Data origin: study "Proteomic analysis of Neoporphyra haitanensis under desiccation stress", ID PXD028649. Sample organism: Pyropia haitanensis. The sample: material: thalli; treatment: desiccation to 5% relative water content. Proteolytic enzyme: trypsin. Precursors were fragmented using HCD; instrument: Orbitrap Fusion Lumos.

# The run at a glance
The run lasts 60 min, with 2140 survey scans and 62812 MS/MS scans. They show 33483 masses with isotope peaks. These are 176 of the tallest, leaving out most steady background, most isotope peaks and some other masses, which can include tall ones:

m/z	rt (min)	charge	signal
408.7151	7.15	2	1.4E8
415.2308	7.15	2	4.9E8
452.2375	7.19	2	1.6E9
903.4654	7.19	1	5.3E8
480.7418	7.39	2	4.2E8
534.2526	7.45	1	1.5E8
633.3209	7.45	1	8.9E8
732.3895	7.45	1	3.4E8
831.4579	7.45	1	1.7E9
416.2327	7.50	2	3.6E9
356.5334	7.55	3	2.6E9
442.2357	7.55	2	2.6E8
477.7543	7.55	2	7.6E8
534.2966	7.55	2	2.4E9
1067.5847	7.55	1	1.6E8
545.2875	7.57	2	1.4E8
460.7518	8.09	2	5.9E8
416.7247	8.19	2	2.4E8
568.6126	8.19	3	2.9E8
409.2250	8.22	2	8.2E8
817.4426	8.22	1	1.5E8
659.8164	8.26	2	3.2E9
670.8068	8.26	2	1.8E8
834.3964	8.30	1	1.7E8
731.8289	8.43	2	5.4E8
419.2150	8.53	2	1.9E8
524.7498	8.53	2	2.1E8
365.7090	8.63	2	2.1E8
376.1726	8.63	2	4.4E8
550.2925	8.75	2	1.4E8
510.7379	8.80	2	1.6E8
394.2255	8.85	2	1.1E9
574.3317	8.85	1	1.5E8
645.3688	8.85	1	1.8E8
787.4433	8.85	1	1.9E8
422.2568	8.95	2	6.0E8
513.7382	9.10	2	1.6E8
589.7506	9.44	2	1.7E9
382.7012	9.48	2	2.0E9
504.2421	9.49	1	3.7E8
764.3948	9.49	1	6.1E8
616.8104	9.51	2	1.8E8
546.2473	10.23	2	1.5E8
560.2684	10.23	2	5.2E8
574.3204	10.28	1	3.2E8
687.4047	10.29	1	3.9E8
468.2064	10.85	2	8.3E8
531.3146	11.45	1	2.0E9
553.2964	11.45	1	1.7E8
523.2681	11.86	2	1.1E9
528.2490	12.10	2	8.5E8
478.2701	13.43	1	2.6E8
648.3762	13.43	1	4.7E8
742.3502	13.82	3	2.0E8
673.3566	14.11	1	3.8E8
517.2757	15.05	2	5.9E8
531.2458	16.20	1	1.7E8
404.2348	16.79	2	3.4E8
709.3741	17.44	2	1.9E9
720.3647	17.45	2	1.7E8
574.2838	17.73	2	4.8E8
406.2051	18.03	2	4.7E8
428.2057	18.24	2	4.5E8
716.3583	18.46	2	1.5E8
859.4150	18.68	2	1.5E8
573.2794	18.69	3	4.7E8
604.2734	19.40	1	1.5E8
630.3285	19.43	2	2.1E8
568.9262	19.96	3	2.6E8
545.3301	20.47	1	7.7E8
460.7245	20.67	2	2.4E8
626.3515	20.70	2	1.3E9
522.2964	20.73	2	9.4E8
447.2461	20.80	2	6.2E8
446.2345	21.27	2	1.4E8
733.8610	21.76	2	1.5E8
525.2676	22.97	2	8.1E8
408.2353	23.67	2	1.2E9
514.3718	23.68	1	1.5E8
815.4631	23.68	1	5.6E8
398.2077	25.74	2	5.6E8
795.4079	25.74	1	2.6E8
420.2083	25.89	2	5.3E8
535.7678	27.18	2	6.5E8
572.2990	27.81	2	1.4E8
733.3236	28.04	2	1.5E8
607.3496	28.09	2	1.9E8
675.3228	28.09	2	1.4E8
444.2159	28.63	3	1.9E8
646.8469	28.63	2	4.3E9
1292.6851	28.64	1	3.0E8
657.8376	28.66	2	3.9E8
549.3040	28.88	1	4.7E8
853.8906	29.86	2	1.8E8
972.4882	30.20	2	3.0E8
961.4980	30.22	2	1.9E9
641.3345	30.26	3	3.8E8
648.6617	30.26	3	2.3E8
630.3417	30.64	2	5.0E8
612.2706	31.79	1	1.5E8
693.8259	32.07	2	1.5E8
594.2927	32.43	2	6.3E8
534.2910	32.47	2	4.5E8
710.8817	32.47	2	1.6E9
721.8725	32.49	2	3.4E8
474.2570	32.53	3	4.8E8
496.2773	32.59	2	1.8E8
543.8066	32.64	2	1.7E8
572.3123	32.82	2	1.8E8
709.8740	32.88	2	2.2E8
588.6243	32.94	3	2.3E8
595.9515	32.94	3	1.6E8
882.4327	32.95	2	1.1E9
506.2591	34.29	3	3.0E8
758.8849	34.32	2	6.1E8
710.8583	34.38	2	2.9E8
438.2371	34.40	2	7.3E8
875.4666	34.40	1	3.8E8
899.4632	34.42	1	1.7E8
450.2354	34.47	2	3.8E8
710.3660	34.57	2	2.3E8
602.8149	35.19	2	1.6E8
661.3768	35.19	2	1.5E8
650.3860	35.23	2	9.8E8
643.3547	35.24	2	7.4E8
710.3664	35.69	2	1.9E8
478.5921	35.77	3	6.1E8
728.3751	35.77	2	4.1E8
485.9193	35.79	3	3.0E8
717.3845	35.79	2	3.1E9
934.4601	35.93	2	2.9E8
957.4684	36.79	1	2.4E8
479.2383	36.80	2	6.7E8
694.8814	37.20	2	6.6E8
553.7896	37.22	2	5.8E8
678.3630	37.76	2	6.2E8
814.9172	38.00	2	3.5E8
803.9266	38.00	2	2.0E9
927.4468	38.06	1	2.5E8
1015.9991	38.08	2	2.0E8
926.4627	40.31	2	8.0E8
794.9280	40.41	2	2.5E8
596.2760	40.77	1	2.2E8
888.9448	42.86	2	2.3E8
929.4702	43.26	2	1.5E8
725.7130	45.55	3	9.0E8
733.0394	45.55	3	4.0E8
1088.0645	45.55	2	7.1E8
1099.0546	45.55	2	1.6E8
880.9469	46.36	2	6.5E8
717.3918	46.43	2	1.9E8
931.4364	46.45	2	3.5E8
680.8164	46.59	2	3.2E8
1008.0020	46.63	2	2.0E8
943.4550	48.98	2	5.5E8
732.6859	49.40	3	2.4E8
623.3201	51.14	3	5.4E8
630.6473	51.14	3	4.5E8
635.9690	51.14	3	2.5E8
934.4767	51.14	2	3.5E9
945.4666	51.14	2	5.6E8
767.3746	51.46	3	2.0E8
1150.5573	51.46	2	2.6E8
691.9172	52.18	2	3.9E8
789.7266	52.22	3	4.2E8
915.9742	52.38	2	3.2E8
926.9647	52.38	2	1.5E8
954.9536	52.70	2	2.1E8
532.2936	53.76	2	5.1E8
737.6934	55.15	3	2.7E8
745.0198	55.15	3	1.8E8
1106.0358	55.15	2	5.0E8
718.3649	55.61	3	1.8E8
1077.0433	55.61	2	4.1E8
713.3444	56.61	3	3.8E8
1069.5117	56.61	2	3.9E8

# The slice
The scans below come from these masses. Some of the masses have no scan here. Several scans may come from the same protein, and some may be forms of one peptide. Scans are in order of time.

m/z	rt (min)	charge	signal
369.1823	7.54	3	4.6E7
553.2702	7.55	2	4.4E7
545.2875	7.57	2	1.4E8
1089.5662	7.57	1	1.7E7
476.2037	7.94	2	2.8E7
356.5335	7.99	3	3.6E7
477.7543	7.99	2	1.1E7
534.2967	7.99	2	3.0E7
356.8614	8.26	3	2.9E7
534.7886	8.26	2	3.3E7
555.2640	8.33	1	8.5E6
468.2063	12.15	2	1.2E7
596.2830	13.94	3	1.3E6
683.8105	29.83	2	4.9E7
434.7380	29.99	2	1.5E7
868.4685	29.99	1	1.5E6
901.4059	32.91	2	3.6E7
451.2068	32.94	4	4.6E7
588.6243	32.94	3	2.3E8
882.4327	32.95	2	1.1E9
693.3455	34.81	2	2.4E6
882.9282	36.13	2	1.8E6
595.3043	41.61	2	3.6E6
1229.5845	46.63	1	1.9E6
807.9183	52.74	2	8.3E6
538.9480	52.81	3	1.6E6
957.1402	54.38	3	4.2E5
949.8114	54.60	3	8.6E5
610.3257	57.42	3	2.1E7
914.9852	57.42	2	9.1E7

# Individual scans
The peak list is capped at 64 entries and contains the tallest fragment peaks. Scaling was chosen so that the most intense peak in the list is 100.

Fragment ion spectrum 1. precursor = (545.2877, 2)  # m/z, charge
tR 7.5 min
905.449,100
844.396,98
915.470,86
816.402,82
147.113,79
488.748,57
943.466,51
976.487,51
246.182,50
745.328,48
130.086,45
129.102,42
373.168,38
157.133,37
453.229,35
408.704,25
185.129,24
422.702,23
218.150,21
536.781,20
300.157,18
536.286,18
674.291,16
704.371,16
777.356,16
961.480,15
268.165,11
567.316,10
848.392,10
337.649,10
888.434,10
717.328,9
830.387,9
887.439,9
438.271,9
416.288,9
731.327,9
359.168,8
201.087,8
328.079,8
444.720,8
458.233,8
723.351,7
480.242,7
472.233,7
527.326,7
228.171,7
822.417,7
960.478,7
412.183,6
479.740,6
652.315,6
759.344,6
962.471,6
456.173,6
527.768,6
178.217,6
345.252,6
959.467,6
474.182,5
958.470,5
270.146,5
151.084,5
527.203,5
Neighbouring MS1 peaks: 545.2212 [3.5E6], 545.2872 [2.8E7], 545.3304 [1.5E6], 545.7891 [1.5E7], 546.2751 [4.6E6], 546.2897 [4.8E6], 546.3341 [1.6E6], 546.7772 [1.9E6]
Annotated peaks:
* 147.113 = y1
* 246.182 = y2
* 345.252 = y3
* 416.288 = y4
* 567.316 = y5
* 704.371 = y6
* 905.449 = y8
* 453.229 = y8 2+
* 976.487 = y9
* 488.748 = y9 2+
* 185.129 = b2
* 674.291 = b6
* 337.649 = b6 2+
* 745.328 = b7
* 373.168 = b7 2+
* 844.396 = b8
* 422.702 = b8 2+
* 943.466 = b9
* 472.233 = b9 2+
* 129.102 = y1-H2O
* 130.086 = y1-NH3
* 228.171 = y2-H2O
* 887.439 = y8-H2O
* 444.720 = y8-NH3 2+
* 958.470 = y9-H2O
* 959.467 = y9-NH3
* 479.740 = y9-H2O 2+
* 157.133 = a2
* 816.402 = a8
* 915.470 = a9
* 536.286 = precursor-H2O 2+
* 536.781 = precursor-NH3 2+
* 480.242 = y9-H2O 2+ iso1
* 960.478 = y9-NH3 iso1
Candidate: LASNHEAVVK, carrying a sodium ion in place of a proton (+21.982 Da) at an undetermined site
Certainty: 0.90
Alternative assignments: none close

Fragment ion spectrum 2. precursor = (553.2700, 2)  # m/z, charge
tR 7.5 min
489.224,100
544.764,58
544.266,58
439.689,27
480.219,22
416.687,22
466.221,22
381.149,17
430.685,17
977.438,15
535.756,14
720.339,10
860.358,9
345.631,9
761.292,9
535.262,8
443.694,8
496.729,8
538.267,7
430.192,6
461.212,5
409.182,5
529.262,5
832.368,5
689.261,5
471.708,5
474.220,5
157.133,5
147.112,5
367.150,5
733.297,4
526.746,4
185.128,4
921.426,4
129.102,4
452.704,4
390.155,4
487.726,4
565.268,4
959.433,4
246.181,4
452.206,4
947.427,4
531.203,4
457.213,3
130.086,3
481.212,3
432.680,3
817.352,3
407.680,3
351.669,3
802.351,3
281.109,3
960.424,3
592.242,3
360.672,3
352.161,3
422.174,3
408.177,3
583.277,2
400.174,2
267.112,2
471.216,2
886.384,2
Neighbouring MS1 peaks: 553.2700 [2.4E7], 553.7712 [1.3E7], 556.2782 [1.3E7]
Relative to scan 1, this peptide measures about 15.96 Da heavier. Shared peaks include scan 1's b2, y1 and y2. Shifted by that mass, divided by the ion's charge: scan 1's b6 2+ to 345.631, b7 to 761.292, b7 2+ to 381.149, b8 to 860.358, b8 2+ to 430.685.
Annotated peaks:
* 147.112 = y1
* 246.181 = y2
* 583.277 = y5
* 720.339 = y6
* 360.672 = y6 2+
* 921.426 = y8
* 461.212 = y8 2+
* 496.729 = y9 2+
* 185.128 = b2
* 345.631 = b6 2+
* 761.292 = b7
* 381.149 = b7 2+
* 860.358 = b8
* 430.685 = b8 2+
* 959.433 = b9
* 480.219 = b9 2+
* 129.102 = y1-H2O
* 130.086 = y1-NH3
* 565.268 = y5-H2O
* 351.669 = y6-H2O 2+
* 352.161 = y6-NH3 2+
* 817.352 = y7-NH3
* 409.182 = y7-NH3 2+
* 452.206 = y8-H2O 2+
* 452.704 = y8-NH3 2+
* 487.726 = y9-H2O 2+
* 422.174 = b8-NH3 2+
* 471.216 = b9-H2O 2+
* 471.708 = b9-NH3 2+
* 157.133 = a2
* 733.297 = a7
* 832.368 = a8
* 544.266 = precursor-H2O 2+
* 544.764 = precursor-NH3 2+
Candidate: LASNHEAVVK with a calcium ion in place of two protons (+37.947 Da); the site is not settled
Certainty: 0.90
Alternative assignments: none close

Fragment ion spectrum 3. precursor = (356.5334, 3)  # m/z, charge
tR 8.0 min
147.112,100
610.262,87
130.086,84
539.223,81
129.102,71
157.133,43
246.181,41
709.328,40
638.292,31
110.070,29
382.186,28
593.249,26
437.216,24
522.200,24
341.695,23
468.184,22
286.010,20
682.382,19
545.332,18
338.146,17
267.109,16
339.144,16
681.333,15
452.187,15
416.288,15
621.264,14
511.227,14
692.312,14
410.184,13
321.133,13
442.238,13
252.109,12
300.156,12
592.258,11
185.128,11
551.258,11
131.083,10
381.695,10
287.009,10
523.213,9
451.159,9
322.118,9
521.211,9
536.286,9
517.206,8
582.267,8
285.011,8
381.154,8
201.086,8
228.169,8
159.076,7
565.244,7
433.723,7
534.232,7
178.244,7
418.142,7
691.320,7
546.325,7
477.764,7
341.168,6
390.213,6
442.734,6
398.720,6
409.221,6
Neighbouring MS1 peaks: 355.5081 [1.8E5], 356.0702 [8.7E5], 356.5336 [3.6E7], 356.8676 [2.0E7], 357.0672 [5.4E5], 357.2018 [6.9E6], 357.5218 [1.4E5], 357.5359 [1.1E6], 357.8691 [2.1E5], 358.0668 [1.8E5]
Against scan 1, this peptide measures about 21.98 Da lighter. Recurring here: that scan's b2, y1, y2 and y4. Moved by the same mass, divided by the ion's charge: scan 1's y5 to 545.332, y6 to 682.382, y8 2+ to 442.238.
Annotated peaks:
* 147.112 = y1
* 246.181 = y2
* 416.288 = y4
* 545.332 = y5
* 682.382 = y6
* 341.695 = y6 2+
* 398.720 = y7 2+
* 442.238 = y8 2+
* 185.128 = b2
* 129.102 = y1-H2O
* 130.086 = y1-NH3
* 228.169 = y2-H2O
* 390.213 = y7-NH3 2+
* 433.723 = y8-NH3 2+
* 157.133 = a2
* 300.156 = int EAV
* 321.133 = int SNH-H2O
* 338.146 = int HEA
* 339.144 = int SNH
* 381.154 = int NHE
* 437.216 = int HEAV
* 452.187 = int NHEA
* 468.184 = int SNHE
* 110.070 = immonium H
Candidate: LASNHEAVVK
Certainty: 0.99
Alternative assignments: none close

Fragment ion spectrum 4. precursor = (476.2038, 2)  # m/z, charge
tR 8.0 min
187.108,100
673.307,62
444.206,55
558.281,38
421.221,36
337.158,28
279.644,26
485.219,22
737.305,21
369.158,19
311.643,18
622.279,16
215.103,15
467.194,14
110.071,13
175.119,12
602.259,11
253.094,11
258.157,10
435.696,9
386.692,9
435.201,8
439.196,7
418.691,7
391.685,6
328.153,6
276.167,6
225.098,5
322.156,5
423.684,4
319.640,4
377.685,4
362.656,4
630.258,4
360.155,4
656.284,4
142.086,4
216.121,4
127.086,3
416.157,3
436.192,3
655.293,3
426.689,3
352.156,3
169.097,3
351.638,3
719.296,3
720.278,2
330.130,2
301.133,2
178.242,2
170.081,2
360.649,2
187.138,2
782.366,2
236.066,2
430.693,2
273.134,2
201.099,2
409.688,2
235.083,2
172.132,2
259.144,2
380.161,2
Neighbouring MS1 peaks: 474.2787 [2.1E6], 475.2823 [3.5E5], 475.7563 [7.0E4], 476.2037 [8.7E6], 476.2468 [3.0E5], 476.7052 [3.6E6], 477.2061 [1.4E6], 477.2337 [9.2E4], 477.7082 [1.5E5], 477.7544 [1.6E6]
Annotated peaks:
* 175.119 = y1
* 322.156 = y2
* 485.219 = y3
* 622.279 = y4
* 311.643 = y4 2+
* 737.305 = y5
* 369.158 = y5 2+
* 418.691 = y6 2+
* 215.103 = b2
* 330.130 = b3
* 467.194 = b4
* 630.258 = b5
* 258.157 = y2-CH4SO
* 421.221 = y3-CH4SO
* 558.281 = y4-CH4SO
* 279.644 = y4-CH4SO 2+
* 673.307 = y5-CH4SO
* 719.296 = y5-H2O
* 720.278 = y5-NH3
* 337.158 = y5-CH4SO 2+
* 360.155 = y5-H2O 2+
* 386.692 = y6-CH4SO 2+
* 409.688 = y6-H2O 2+
* 187.108 = a2
* 439.196 = a4
* 602.259 = a5
* 444.206 = precursor-CH4SO 2+
* 225.098 = int DH-CO
* 253.094 = int DH
* 273.134 = int HY-CO
* 301.133 = int HY
* 416.157 = int DHY
* 110.071 = immonium H
Candidate: DVDHYM(+15.99)R
Certainty: 0.99
Alternative assignments: none close

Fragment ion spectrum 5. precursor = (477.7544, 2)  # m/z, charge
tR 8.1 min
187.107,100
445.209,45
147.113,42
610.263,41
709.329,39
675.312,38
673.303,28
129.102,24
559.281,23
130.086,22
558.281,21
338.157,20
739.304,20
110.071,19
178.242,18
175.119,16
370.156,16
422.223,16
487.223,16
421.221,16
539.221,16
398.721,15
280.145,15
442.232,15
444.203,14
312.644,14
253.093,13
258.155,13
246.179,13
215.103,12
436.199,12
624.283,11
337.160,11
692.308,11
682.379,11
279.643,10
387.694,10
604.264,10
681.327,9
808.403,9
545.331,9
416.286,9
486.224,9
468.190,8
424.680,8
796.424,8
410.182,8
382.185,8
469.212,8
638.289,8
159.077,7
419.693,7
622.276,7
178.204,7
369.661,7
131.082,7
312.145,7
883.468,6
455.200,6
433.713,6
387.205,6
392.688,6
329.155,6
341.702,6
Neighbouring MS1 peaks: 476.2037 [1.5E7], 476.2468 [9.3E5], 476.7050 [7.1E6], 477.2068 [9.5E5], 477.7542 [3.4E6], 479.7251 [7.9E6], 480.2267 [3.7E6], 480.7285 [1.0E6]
Relative to scan 3, the neutral mass is about 113.08 Da lighter. The two peak together, so the shorter may have broken off the longer in the ion source. Shared peaks include that scan's y1, y2, y4, y5, y6, y6 2+, y7 2+ and y8 2+.
Annotated peaks:
* 147.113 = y1
* 246.179 = y2
* 416.286 = y4
* 545.331 = y5
* 682.379 = y6
* 341.702 = y6 2+
* 796.424 = y7
* 398.721 = y7 2+
* 883.468 = y8
* 442.232 = y8 2+
* 159.077 = b2
* 410.182 = b4
* 539.221 = b5
* 610.263 = b6
* 709.329 = b7
* 808.403 = b8
* 129.102 = y1-H2O
* 130.086 = y1-NH3
* 692.308 = b7-NH3
* 131.082 = a2
* 382.185 = a4
* 110.071 = immonium H
Candidate: ASNHEAVVK
Certainty: 0.99
Alternative assignments: none close

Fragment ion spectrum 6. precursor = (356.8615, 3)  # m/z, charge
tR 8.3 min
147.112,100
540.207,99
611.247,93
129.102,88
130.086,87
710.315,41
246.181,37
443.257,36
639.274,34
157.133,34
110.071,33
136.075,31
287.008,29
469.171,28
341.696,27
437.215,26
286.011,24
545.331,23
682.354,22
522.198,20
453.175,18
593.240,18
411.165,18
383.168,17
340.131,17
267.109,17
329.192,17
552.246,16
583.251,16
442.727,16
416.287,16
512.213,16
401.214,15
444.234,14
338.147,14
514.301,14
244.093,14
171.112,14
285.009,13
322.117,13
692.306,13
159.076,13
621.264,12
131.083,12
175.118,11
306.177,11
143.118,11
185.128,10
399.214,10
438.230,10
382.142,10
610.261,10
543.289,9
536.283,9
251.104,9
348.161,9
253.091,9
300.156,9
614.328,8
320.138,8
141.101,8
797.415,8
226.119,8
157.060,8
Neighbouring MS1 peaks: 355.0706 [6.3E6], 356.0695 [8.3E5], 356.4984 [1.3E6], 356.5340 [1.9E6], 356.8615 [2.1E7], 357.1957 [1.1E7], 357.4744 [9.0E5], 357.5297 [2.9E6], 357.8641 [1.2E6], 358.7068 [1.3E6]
Compared with scan 3, the neutral mass is about 0.98 Da heavier. Recurring here: that scan's b2, y1, y2, y4, y5 and y6 2+. Moved by the same mass, divided by the ion's charge: scan 3's y7 2+ to 399.214, y8 2+ to 442.727.
Annotated peaks:
* 147.112 = y1
* 246.181 = y2
* 416.287 = y4
* 545.331 = y5
* 341.696 = y6 2+
* 797.415 = y7
* 399.214 = y7 2+
* 442.727 = y8 2+
* 185.128 = b2
* 129.102 = y1-H2O
* 130.086 = y1-NH3
* 157.133 = a2
* 300.156 = int EAV
* 338.147 = int HEA
* 411.165 = int ASN(+0.98)H
* 437.215 = int HEAV
* 453.175 = int N(+0.98)HEA
* 469.171 = int SN(+0.98)HE
* 110.071 = immonium H
Candidate: LASN(+0.98)HEAVVK
Certainty: 0.99
Alternative assignments: none close

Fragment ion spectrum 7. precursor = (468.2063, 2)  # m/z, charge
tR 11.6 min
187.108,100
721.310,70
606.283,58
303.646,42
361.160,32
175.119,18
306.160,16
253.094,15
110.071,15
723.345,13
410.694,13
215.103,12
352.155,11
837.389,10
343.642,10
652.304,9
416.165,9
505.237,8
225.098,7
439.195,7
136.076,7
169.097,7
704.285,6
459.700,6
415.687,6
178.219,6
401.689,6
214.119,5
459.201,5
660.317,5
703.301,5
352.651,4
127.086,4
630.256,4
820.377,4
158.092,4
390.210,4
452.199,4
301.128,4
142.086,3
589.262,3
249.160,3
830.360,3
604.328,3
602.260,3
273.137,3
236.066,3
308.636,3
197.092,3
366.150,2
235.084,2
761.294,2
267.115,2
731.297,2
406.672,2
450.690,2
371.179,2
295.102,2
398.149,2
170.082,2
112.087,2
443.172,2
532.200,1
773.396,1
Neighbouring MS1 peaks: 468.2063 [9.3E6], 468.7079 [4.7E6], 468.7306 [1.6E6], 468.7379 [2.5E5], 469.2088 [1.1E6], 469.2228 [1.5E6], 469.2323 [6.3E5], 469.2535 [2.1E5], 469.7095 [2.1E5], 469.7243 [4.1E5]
Relative to scan 4, the neutral mass is about 16.00 Da lighter. The peaks in common include that scan's b2, b5 and y1. Shifted by that mass, divided by the ion's charge: scan 4's y2 to 306.160, y4 to 606.283, y4 2+ to 303.646, y5 to 721.310, y5 2+ to 361.160.
Annotated peaks:
* 175.119 = y1
* 306.160 = y2
* 606.283 = y4
* 303.646 = y4 2+
* 721.310 = y5
* 361.160 = y5 2+
* 820.377 = y6
* 410.694 = y6 2+
* 215.103 = b2
* 630.256 = b5
* 761.294 = b6
* 158.092 = y1-NH3
* 452.199 = y3-NH3
* 589.262 = y4-NH3
* 703.301 = y5-H2O
* 704.285 = y5-NH3
* 352.155 = y5-H2O 2+
* 352.651 = y5-NH3 2+
* 401.689 = y6-H2O 2+
* 197.092 = b2-H2O
* 187.108 = a2
* 602.260 = a5
* 459.201 = precursor-H2O 2+
* 459.700 = precursor-NH3 2+
* 225.098 = int DH-CO
* 253.094 = int DH
* 273.137 = int HY-CO
* 301.128 = int HY
* 110.071 = immonium H
* 112.087 = immonium R-NH3
* 136.076 = immonium Y
Candidate: DVDHYMR
Certainty: 0.95
Alternative assignments: none close
Likely also present: VNAFDNTR, 2+, precursor 468.73. Ions: b2 214.119, y3 390.210, y4 505.237, y5 652.304, y6 723.345, y7 837.389

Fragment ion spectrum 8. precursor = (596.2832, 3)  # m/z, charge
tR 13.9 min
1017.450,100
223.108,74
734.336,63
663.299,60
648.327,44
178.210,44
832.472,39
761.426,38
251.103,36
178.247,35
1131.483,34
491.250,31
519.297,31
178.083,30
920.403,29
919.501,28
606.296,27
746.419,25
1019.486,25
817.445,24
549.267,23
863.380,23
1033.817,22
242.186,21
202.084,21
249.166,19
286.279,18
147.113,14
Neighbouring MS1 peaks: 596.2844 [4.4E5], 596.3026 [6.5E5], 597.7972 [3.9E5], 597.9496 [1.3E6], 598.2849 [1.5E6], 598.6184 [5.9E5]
Annotated peaks:
* 147.113 = y1
* 491.250 = y4
* 663.299 = y6
* 734.336 = y7
* 863.380 = y8
* 920.403 = y9
* 1017.450 = y10
* 1131.483 = y11
* 251.103 = b2
* 223.108 = a2
* 242.186 = int LK
* 519.297 = int YLKN
Candidate: YSYLKNPGEAGDSQEK selected as M+1
Certainty: 0.99
Alternative assignments: none close

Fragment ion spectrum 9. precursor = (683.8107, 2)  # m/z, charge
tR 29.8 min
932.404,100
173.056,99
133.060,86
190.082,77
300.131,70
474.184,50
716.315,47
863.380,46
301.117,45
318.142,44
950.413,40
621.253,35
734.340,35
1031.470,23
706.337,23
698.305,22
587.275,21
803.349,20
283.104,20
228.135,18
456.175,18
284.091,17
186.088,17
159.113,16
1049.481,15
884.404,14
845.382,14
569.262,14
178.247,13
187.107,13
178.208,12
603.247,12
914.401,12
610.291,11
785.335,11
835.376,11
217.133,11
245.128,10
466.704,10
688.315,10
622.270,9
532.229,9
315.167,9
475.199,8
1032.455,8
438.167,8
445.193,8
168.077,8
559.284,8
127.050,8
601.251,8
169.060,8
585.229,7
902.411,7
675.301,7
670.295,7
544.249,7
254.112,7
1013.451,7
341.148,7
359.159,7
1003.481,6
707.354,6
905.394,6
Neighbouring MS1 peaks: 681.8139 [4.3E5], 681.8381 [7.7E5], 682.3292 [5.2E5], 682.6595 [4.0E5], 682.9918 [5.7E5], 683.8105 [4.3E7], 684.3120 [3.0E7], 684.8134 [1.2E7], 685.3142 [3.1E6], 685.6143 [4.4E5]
Annotated peaks:
* 133.060 = y1
* 190.082 = y2
* 318.142 = y3
* 245.128 = b2
* 621.253 = b6
* 734.340 = b7
* 863.380 = b8
* 950.413 = b9
* 1049.481 = b10
* 173.056 = y2-NH3
* 300.131 = y3-H2O
* 301.117 = y3-NH3
* 603.247 = b6-H2O
* 932.404 = b9-H2O
* 1031.470 = b10-H2O
* 217.133 = a2
* 706.337 = a7
* 675.301 = precursor-NH3 2+
* 159.113 = int SV-CO
* 186.088 = int QG
* 187.107 = int SV
* 228.135 = int VQ
* 315.167 = int SVQ
* 359.159 = int PSSS
* 445.193 = int SDLE
* 474.184 = int PSSSD
Candidate: FPSSSDLESVQGN
Certainty: 0.98
Alternative assignments: none close

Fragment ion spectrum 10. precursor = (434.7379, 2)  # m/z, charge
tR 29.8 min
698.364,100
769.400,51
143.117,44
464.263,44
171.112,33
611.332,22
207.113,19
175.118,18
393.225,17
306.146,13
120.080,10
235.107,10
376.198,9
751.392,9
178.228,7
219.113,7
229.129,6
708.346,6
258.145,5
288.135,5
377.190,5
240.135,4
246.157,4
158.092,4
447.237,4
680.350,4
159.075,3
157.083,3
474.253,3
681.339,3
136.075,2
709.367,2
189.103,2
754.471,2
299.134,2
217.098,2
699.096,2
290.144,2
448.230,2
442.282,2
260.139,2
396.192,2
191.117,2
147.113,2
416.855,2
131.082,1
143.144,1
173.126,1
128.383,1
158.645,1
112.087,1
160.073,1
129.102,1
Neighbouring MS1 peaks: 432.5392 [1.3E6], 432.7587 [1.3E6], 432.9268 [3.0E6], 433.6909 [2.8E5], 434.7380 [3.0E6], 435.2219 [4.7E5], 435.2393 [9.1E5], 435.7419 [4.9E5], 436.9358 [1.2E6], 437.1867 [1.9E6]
Annotated peaks:
* 175.118 = y1
* 246.157 = y2
* 393.225 = y3
* 464.263 = y4
* 611.332 = y5
* 698.364 = y6
* 769.400 = y7
* 171.112 = b2
* 258.145 = b3
* 158.092 = y1-NH3
* 229.129 = y2-NH3
* 376.198 = y3-NH3
* 447.237 = y4-NH3
* 680.350 = y6-H2O
* 681.339 = y6-NH3
* 751.392 = y7-H2O
* 240.135 = b3-H2O
* 143.117 = a2
* 131.082 = int AS-CO
* 159.075 = int AS
* 191.117 = int FA-CO
* 207.113 = int SF-CO
* 217.098 = int SF-H2O
* 219.113 = int FA
* 235.107 = int SF
* 288.135 = int ASF-H2O
* 306.146 = int ASF
* 112.087 = immonium R-NH3
* 120.080 = immonium F
Candidate: VASFAFAR
Certainty: 0.99
Alternative assignments: none close

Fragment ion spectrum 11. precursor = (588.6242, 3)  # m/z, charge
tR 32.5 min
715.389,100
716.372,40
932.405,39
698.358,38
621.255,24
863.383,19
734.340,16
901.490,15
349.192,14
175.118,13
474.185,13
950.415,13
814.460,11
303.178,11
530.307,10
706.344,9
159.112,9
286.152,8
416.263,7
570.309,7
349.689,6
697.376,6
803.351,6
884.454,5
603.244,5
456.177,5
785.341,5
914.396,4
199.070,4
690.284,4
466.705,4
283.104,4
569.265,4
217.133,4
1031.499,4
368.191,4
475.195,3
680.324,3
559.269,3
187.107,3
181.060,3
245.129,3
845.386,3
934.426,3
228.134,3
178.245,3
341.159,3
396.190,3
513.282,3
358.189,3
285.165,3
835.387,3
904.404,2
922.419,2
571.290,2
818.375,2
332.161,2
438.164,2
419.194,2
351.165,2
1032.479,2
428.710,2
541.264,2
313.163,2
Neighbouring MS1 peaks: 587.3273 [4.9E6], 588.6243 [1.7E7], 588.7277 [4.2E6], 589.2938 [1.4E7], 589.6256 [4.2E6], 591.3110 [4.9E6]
Against scan 9, this peptide measures about 397.24 Da heavier. The peaks in common include that scan's b2, b6, b7, b8 and b9. Moved by the same mass: scan 9's y1 to 530.307 (y4 here), y3 to 715.389 (y6 here).
Annotated peaks:
* 175.118 = y1
* 303.178 = y2
* 416.263 = y3
* 530.307 = y4
* 715.389 = y6
* 814.460 = y7
* 901.490 = y8
* 245.129 = b2
* 332.161 = b3
* 419.194 = b4
* 621.255 = b6
* 734.340 = b7
* 863.383 = b8
* 950.415 = b9
* 286.152 = y2-NH3
* 513.282 = y4-NH3
* 570.309 = y5-NH3
* 698.358 = y6-NH3
* 349.689 = y6-NH3 2+
* 884.454 = y8-NH3
* 603.244 = b6-H2O
* 932.405 = b9-H2O
* 217.133 = a2
* 706.344 = a7
* 835.387 = a8
* 922.419 = a9
* 159.112 = int SV-CO
* 187.107 = int SV
* 228.134 = int VQ
* 474.185 = int PSSSD
Candidate: FPSSSDLESVQGNIQR
Certainty: 0.99
Alternative assignments: none close

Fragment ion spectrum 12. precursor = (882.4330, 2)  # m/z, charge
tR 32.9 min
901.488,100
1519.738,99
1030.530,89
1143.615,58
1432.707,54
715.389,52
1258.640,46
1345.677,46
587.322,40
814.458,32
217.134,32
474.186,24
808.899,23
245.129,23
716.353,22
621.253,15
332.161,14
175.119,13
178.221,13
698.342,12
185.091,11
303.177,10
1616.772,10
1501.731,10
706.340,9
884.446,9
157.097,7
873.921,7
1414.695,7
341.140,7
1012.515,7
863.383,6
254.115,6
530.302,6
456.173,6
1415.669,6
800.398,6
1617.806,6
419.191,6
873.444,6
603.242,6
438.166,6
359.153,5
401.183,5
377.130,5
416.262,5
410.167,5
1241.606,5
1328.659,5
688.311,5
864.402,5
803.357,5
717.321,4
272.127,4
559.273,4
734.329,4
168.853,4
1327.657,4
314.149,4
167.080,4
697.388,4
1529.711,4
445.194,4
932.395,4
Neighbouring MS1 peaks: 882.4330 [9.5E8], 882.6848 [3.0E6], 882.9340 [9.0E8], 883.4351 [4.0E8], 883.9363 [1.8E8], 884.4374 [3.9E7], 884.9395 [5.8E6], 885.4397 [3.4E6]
Same neutral mass as scan 11, in a different charge state and at about the same time. The peaks in common include scan 11's b8, y1, y2, y3, y4, y6, y7 and y8.
Annotated peaks:
* 175.119 = y1
* 303.177 = y2
* 416.262 = y3
* 530.302 = y4
* 587.322 = y5
* 715.389 = y6
* 814.458 = y7
* 901.488 = y8
* 1030.530 = y9
* 1143.615 = y10
* 1258.640 = y11
* 1345.677 = y12
* 1432.707 = y13
* 1519.738 = y14
* 808.899 = y15 2+
* 245.129 = b2
* 332.161 = b3
* 419.191 = b4
* 621.253 = b6
* 734.329 = b7
* 863.383 = b8
* 1012.515 = y9-H2O
* 1241.606 = y11-NH3
* 1327.657 = y12-H2O
* 1328.659 = y12-NH3
* 1414.695 = y13-H2O
* 1415.669 = y13-NH3
* 1501.731 = y14-H2O
* 314.149 = b3-H2O
* 401.183 = b4-H2O
* 603.242 = b6-H2O
* 932.395 = b9-H2O
* 217.134 = a2
* 706.340 = a7
* 873.921 = precursor-NH3 2+
* 157.097 = int PS-CO
* 167.080 = int PS-H2O
* 185.091 = int PS
* 254.115 = int PSS-H2O
* 272.127 = int PSS
* 377.130 = int SSSD
* 445.194 = int SDLE
* 474.186 = int PSSSD
Candidate: FPSSSDLESVQGNIQR
Certainty: 0.99
Alternative assignments: none close

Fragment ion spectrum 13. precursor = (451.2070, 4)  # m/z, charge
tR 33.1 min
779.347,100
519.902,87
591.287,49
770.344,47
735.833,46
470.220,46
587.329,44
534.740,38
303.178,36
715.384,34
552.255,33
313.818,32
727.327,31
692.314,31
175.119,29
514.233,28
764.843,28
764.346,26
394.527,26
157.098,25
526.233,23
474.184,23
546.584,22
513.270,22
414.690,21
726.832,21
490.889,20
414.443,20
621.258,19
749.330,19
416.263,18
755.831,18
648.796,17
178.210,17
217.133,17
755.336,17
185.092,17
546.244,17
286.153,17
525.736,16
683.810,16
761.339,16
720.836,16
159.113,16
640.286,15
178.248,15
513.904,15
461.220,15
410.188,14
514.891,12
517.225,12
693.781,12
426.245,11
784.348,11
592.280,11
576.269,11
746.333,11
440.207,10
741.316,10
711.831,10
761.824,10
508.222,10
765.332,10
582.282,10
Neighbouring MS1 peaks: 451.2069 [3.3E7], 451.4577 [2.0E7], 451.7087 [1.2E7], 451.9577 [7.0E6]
Against scan 12, this peptide measures about 37.95 Da heavier. Shared peaks include scan 12's b6, y1, y2, y3, y5 and y6.
Annotated peaks:
* 175.119 = y1
* 303.178 = y2
* 416.263 = y3
* 587.329 = y5
* 715.384 = y6
* 534.740 = y9 2+
* 591.287 = y10 2+
* 648.796 = y11 2+
* 692.314 = y12 2+
* 735.833 = y13 2+
* 779.347 = y14 2+
* 414.443 = y15 4+
* 621.258 = b6
* 286.153 = y2-NH3
* 513.270 = y4-NH3
* 525.736 = y9-H2O 2+
* 526.233 = y9-NH3 2+
* 582.282 = y10-H2O 2+
* 640.286 = y11-NH3 2+
* 683.810 = y12-NH3 2+
* 726.832 = y13-H2O 2+
* 727.327 = y13-NH3 2+
* 770.344 = y14-H2O 2+
* 217.133 = a2
* 157.098 = int PS-CO
* 185.092 = int PS
* 474.184 = int PSSSD
* 414.690 = y15 4+ iso1
Candidate: FPSSSDLESVQGNIQR and a calcium ion in place of two protons (+37.947 Da), position not fixed by the fragments
Certainty: 0.90
Alternative assignments: none close

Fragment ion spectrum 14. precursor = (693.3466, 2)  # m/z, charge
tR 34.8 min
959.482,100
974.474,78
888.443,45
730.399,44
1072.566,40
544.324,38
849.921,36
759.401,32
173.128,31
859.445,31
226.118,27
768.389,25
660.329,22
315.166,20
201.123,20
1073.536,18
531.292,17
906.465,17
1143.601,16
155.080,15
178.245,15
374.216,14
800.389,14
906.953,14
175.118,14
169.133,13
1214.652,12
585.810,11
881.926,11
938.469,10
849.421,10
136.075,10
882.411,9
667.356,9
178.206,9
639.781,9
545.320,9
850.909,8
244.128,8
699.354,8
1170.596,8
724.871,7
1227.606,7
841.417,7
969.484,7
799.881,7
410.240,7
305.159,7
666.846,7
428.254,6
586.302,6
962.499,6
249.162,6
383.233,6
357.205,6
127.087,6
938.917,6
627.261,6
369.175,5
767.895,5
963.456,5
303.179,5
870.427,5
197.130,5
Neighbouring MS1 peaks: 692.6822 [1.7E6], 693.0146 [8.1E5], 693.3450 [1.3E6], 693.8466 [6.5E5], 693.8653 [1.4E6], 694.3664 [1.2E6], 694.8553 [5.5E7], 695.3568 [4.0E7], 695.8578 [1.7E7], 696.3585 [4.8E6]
Annotated peaks:
* 175.118 = y1
* 303.179 = y3
* 374.216 = y4
* 544.324 = y6
* 730.399 = y7
* 859.445 = y8
* 974.474 = y9
* 1073.536 = y10
* 1170.596 = y11
* 585.810 = y11 2+
* 1227.606 = y12
Candidate: GTGPVDEWGIAGAR
Certainty: 0.99
Alternative assignments: none close

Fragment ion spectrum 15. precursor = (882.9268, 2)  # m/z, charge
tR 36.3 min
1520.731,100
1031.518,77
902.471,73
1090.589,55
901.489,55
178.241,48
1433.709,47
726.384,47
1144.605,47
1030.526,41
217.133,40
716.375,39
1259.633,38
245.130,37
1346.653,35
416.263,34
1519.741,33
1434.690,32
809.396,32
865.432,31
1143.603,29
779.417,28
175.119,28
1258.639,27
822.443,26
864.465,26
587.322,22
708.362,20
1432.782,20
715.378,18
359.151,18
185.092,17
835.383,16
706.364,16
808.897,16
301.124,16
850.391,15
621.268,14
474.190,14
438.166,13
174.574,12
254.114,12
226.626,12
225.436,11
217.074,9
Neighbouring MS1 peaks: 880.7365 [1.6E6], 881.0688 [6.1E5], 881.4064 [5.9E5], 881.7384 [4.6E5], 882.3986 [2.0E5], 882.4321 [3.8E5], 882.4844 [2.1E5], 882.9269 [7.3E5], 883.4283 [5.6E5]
Relative to scan 12, the neutral mass is about 0.99 Da heavier. Recurring here: scan 12's b2, y1, y3 and y5. Shifted by that mass: scan 12's y6 to 716.375, y8 to 902.471, y9 to 1031.518, y10 to 1144.605, y11 to 1259.633.
Annotated peaks:
* 175.119 = y1
* 416.263 = y3
* 587.322 = y5
* 716.375 = y6
* 902.471 = y8
* 1031.518 = y9
* 1144.605 = y10
* 1259.633 = y11
* 1346.653 = y12
* 1433.709 = y13
* 1520.731 = y14
* 809.396 = y15 2+
* 245.130 = b2
* 217.133 = a2
* 185.092 = int PS
* 474.190 = int PSSSD
Candidate: FPSSSDLESVQ(+0.98)GNIQR
Certainty: 0.65
Alternative assignments: FPSSSDLESVQGN(+0.98)IQR, 0.35
These differ only in where the modification sits.

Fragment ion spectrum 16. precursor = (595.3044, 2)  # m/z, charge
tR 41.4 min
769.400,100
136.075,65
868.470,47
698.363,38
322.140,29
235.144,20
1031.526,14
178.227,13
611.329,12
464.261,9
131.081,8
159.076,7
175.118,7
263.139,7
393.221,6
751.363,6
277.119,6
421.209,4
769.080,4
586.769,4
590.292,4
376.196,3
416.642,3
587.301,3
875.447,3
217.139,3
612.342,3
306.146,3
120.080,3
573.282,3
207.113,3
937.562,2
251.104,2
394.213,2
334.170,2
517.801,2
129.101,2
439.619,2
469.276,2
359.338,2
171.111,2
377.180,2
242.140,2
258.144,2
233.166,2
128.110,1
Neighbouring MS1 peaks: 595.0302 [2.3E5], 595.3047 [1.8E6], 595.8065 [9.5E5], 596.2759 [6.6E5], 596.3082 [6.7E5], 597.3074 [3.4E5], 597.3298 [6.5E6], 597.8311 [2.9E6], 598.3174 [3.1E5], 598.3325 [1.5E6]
Relative to scan 10, this peptide measures about 321.13 Da heavier. The peaks in common include scan 10's y1, y3, y4, y5, y6 and y7.
Annotated peaks:
* 175.118 = y1
* 393.221 = y3
* 464.261 = y4
* 611.329 = y5
* 698.363 = y6
* 769.400 = y7
* 868.470 = y8
* 1031.526 = y9
* 159.076 = b2
* 322.140 = b3
* 421.209 = b4
* 376.196 = y3-NH3
* 131.081 = a2
* 171.111 = int VA
* 235.144 = int YV-CO
* 258.144 = int VAS
* 263.139 = int YV
* 306.146 = int ASF
* 377.180 = int ASFA
* 120.080 = immonium F
* 136.075 = immonium Y
Candidate: SAYVASFAFAR
Certainty: 0.99
Alternative assignments: none close

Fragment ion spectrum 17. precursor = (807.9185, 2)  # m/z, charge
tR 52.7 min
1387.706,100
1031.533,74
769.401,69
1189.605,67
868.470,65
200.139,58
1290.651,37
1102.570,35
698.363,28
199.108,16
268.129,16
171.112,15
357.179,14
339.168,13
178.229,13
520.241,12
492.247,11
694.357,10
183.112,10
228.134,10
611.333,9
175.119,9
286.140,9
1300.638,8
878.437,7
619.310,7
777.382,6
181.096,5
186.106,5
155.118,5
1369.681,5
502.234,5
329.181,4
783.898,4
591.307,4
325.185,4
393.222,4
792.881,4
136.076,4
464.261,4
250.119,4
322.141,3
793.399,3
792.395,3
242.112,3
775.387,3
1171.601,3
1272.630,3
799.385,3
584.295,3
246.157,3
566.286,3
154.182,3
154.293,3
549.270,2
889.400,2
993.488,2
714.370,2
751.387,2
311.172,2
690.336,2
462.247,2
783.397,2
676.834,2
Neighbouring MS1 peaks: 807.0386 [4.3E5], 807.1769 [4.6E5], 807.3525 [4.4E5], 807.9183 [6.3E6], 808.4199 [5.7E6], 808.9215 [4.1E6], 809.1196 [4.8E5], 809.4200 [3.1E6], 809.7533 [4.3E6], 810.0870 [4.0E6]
Against scan 16, the neutral mass is about 425.23 Da heavier. The peaks in common include scan 16's y1, y3, y4, y5, y6, y7, y8 and y9.
Annotated peaks:
* 175.119 = y1
* 246.157 = y2
* 393.222 = y3
* 464.261 = y4
* 611.333 = y5
* 698.363 = y6
* 769.401 = y7
* 868.470 = y8
* 1031.533 = y9
* 1102.570 = y10
* 1189.605 = y11
* 1290.651 = y12
* 1387.706 = y13
* 694.357 = y13 2+
* 228.134 = b2
* 325.185 = b3
* 1369.681 = b13
* 751.387 = y7-H2O
* 1171.601 = y11-H2O
* 1272.630 = y12-H2O
* 200.139 = a2
* 171.112 = int VA
* 181.096 = int PT-H2O
* 199.108 = int PT
* 268.129 = int PTS-H2O
* 286.140 = int PTS
* 322.141 = int SAY
* 357.179 = int PTSA
* 520.241 = int PTSAY
* 619.310 = int PTSAYV
* 136.076 = immonium Y
Candidate: NLPTSAYVASFAFAR
Certainty: 0.99
Alternative assignments: none close

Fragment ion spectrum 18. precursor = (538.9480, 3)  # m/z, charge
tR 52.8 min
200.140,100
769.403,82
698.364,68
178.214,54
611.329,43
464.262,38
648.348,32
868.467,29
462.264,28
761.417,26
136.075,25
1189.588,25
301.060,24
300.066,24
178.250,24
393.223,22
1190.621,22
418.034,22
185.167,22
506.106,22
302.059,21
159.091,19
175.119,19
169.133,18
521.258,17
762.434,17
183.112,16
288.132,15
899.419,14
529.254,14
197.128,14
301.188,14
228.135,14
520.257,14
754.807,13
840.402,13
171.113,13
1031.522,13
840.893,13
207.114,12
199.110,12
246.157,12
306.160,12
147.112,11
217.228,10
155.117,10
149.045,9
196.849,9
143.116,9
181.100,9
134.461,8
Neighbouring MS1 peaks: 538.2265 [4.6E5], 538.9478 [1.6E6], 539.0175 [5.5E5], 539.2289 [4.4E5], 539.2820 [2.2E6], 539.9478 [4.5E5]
Same neutral mass as scan 17, at another charge and at about the same time. The peaks in common include that scan's y3, y4, y5, y6, y7, y8, y9 and y11.
Annotated peaks:
* 175.119 = y1
* 246.157 = y2
* 393.223 = y3
* 464.262 = y4
* 611.329 = y5
* 698.364 = y6
* 769.403 = y7
* 868.467 = y8
* 1031.522 = y9
* 1189.588 = y11
* 228.135 = b2
* 200.140 = a2
* 143.116 = int VA-CO
* 171.113 = int VA
* 136.075 = immonium Y
Candidate: NLPTSAYVASFAFAR
Certainty: 0.99
Alternative assignments: none close

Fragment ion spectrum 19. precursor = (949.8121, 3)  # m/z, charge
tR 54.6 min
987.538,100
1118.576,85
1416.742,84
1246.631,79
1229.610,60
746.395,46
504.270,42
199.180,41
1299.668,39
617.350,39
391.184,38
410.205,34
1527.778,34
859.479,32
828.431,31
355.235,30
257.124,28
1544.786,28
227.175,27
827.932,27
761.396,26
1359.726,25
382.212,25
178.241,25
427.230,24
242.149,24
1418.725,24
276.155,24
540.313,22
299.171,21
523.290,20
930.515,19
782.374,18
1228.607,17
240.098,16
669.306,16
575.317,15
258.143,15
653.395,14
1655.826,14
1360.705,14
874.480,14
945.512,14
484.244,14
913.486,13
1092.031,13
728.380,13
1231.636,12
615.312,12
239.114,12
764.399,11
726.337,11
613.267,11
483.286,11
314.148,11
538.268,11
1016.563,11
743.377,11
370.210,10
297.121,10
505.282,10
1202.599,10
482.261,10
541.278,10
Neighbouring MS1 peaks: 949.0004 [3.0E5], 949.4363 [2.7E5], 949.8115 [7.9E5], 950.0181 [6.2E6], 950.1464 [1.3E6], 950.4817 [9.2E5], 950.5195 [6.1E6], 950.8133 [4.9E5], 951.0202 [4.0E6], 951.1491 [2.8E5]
Annotated peaks:
* 504.270 = y4
* 575.317 = y5
* 761.396 = y6
* 874.480 = y7
* 945.512 = y8
* 1016.563 = y9
* 1202.599 = y11
* 1299.668 = y12
* 743.377 = y6-H2O
Candidate: ALPVSPTPPEGGTAGDTPGEAALWAELSR
Certainty: 0.90
Alternative assignments: none close
Likely also present: ILQQGIQMGAIELLDEK, 2+, precursor 950.02. Ions: b2 227.175, y2 276.155, b3 355.235, y3 391.184, b5 540.313, y5 617.350, b6 653.395, y6 746.395, y7 859.479, y8 930.515, y9 987.538, y10 1118.576, y11 1246.631, y12 1359.726, y13 1416.742

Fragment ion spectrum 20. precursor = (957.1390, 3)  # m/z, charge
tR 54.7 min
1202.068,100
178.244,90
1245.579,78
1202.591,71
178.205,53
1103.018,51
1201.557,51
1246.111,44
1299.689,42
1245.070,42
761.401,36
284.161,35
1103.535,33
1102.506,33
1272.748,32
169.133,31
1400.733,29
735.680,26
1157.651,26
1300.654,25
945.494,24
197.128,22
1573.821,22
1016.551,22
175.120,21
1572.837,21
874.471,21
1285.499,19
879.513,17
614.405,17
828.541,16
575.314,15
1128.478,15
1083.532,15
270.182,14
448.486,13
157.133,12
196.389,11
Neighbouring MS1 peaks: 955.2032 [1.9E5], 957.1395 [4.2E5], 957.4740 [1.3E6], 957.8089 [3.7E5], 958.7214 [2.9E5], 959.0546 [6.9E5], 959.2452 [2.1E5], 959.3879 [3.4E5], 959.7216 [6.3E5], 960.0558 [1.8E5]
Annotated peaks:
* 175.120 = y1
* 575.314 = y5
* 761.401 = y6
* 874.471 = y7
* 1016.551 = y9
* 1299.689 = y12
* 1400.733 = y13
* 1102.506 = y22 2+
* 1201.557 = y24 2+
* 1245.070 = y25 2+
* 157.133 = a2
* 284.161 = int PVS
* 1202.068 = y24 2+ iso1
* 1245.579 = y25 2+ iso1
Candidate: ALPVSPTPPEGGTAGDTPGEAALWAELSR with a sodium ion in place of a proton (+21.982 Da); the site is not settled
Certainty: 0.40
Alternative assignments: none close

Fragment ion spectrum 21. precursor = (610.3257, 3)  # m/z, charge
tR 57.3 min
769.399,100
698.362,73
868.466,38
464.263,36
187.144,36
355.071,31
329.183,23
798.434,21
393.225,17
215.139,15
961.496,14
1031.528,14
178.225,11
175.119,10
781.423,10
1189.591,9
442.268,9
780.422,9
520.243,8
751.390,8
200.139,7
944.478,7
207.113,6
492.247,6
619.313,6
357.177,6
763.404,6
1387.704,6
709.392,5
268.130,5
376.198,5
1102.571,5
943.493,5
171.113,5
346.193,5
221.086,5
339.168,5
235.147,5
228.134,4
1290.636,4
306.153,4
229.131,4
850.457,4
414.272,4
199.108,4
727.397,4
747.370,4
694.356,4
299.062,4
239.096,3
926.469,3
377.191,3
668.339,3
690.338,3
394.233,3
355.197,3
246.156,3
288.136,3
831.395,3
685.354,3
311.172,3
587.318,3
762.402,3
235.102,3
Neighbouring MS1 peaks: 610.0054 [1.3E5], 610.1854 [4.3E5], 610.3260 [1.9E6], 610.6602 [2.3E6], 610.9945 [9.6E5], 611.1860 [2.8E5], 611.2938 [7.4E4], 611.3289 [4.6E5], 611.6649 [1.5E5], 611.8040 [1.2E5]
Against scan 17, the neutral mass is about 214.13 Da heavier. The peaks in common include that scan's y7, y8, y9, y10, y11, y12, y13 and y13 2+. Shifted by that mass: scan 17's b2 to 442.268 (b4 here).
Annotated peaks:
* 175.119 = y1
* 246.156 = y2
* 393.225 = y3
* 464.263 = y4
* 698.362 = y6
* 769.399 = y7
* 868.466 = y8
* 1031.528 = y9
* 1102.571 = y10
* 1189.591 = y11
* 1290.636 = y12
* 1387.704 = y13
* 694.356 = y13 2+
* 215.139 = b2
* 329.183 = b3
* 442.268 = b4
* 727.397 = b7
* 798.434 = b8
* 961.496 = b9
* 229.131 = y2-NH3
* 376.198 = y3-NH3
* 751.390 = y7-H2O
* 850.457 = y8-H2O
* 685.354 = y13-H2O 2+
* 311.172 = b3-H2O
* 709.392 = b7-H2O
* 780.422 = b8-H2O
* 943.493 = b9-H2O
* 944.478 = b9-NH3
* 187.144 = a2
* 414.272 = a4
* 171.113 = int VA
* 199.108 = int PT
* 200.139 = int LN-CO
* 228.134 = int LN
* 357.177 = int PTSA
* 520.243 = int PTSAY
* 619.313 = int PTSAYV
Candidate: TLNLPTSAYVASFAFAR
Certainty: 0.99
Alternative assignments: none close

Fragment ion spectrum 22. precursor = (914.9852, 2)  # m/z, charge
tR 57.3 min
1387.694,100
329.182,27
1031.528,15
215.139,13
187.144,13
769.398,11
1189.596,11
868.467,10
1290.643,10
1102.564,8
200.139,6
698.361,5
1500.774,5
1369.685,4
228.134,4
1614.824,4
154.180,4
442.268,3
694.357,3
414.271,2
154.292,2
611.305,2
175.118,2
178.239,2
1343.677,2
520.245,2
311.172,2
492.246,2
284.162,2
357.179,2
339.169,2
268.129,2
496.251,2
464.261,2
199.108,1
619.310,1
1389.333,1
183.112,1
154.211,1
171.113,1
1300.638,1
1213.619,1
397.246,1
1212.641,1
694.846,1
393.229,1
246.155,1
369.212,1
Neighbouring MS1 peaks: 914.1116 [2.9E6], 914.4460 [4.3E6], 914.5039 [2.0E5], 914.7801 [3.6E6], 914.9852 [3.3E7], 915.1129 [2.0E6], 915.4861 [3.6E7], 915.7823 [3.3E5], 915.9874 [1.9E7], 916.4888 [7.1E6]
Same neutral mass as scan 21, at another charge and at about the same time. Recurring here: that scan's y7, y8, y9, y10, y11, y12, y13 and y13 2+.
Annotated peaks:
* 175.118 = y1
* 246.155 = y2
* 393.229 = y3
* 464.261 = y4
* 698.361 = y6
* 769.398 = y7
* 868.467 = y8
* 1031.528 = y9
* 1102.564 = y10
* 1189.596 = y11
* 1290.643 = y12
* 1387.694 = y13
* 694.357 = y13 2+
* 1500.774 = y14
* 1614.824 = y15
* 215.139 = b2
* 329.182 = b3
* 442.268 = b4
* 1369.685 = y13-H2O
* 311.172 = b3-H2O
* 187.144 = a2
* 414.271 = a4
* 171.113 = int VA
* 199.108 = int PT
* 200.139 = int LN-CO
* 228.134 = int LN
* 619.310 = int PTSAYV
Candidate: TLNLPTSAYVASFAFAR
Certainty: 0.99
Alternative assignments: none close

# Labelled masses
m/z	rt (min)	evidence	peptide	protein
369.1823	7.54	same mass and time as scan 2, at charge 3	LASNHEAVVK and a calcium ion in place of two protons (+37.947 Da), position not fixed by the fragments	cpeA
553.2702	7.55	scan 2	LASNHEAVVK with a calcium ion in place of two protons (+37.947 Da) (unlocalised)	cpeA
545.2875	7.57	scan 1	LASNHEAVVK and a sodium ion in place of a proton (+21.982 Da), position not fixed by the fragments	cpeA
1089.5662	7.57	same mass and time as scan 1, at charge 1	LASNHEAVVK, carrying a sodium ion in place of a proton (+21.982 Da) at an undetermined site	cpeA
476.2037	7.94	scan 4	DVDHYM(+15.99)R	cpeA
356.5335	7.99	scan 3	LASNHEAVVK	cpeA
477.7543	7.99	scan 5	ASNHEAVVK	cpeA
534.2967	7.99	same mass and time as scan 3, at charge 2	LASNHEAVVK	cpeA
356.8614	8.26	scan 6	LASN(+0.98)HEAVVK	cpeA
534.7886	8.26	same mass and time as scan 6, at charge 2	LASN(+0.98)HEAVVK	cpeA
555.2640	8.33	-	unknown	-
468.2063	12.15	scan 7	DVDHYMR	cpeA
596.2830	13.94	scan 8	YSYLKNPGEAGDSQEK selected as M+1	cpeA
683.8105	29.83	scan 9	FPSSSDLESVQGN	cpeA
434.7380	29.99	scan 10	VASFAFAR	cpeA
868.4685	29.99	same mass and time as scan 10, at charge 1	VASFAFAR	cpeA
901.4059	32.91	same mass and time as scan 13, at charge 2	FPSSSDLESVQGNIQR and a calcium ion in place of two protons (+37.947 Da), position not fixed by the fragments	cpeA
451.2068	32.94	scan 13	FPSSSDLESVQGNIQR plus a calcium ion in place of two protons (+37.947 Da), site not determined	cpeA
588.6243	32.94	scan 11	FPSSSDLESVQGNIQR	cpeA
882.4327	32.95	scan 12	FPSSSDLESVQGNIQR	cpeA
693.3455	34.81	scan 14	GTGPVDEWGIAGAR	cpeA
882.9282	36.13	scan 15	FPSSSDLESVQ(+0.98)GNIQR (site uncertain)	cpeA
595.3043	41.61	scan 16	SAYVASFAFAR	cpeA
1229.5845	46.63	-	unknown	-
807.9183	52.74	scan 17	NLPTSAYVASFAFAR	cpeA
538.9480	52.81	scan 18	NLPTSAYVASFAFAR	cpeA
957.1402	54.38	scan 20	ALPVSPTPPEGGTAGDTPGEAALWAELSR plus a sodium ion in place of a proton (+21.982 Da), site not determined (only a guess)	Uncharacterized protein (A0ACC3BX48), if the peptide is right
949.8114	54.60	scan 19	ALPVSPTPPEGGTAGDTPGEAALWAELSR	Uncharacterized protein (A0ACC3BX48)
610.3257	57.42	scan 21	TLNLPTSAYVASFAFAR	cpeA
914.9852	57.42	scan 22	TLNLPTSAYVASFAFAR	cpeA

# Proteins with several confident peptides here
- Scans 1, 2, 3, 4, 5, 6, 7, 8, 9, 10, 11, 12, 13, 14, 15, 16, 17, 18, 21 and 22: 11 peptides of R-phycoerythrin alpha chain (cpeA, O20206, Pyropia yezoensis). These scans cover residues 18-33, 44-53, 63-78, 85-91, 101-114 and 119-135 of its 164 residues.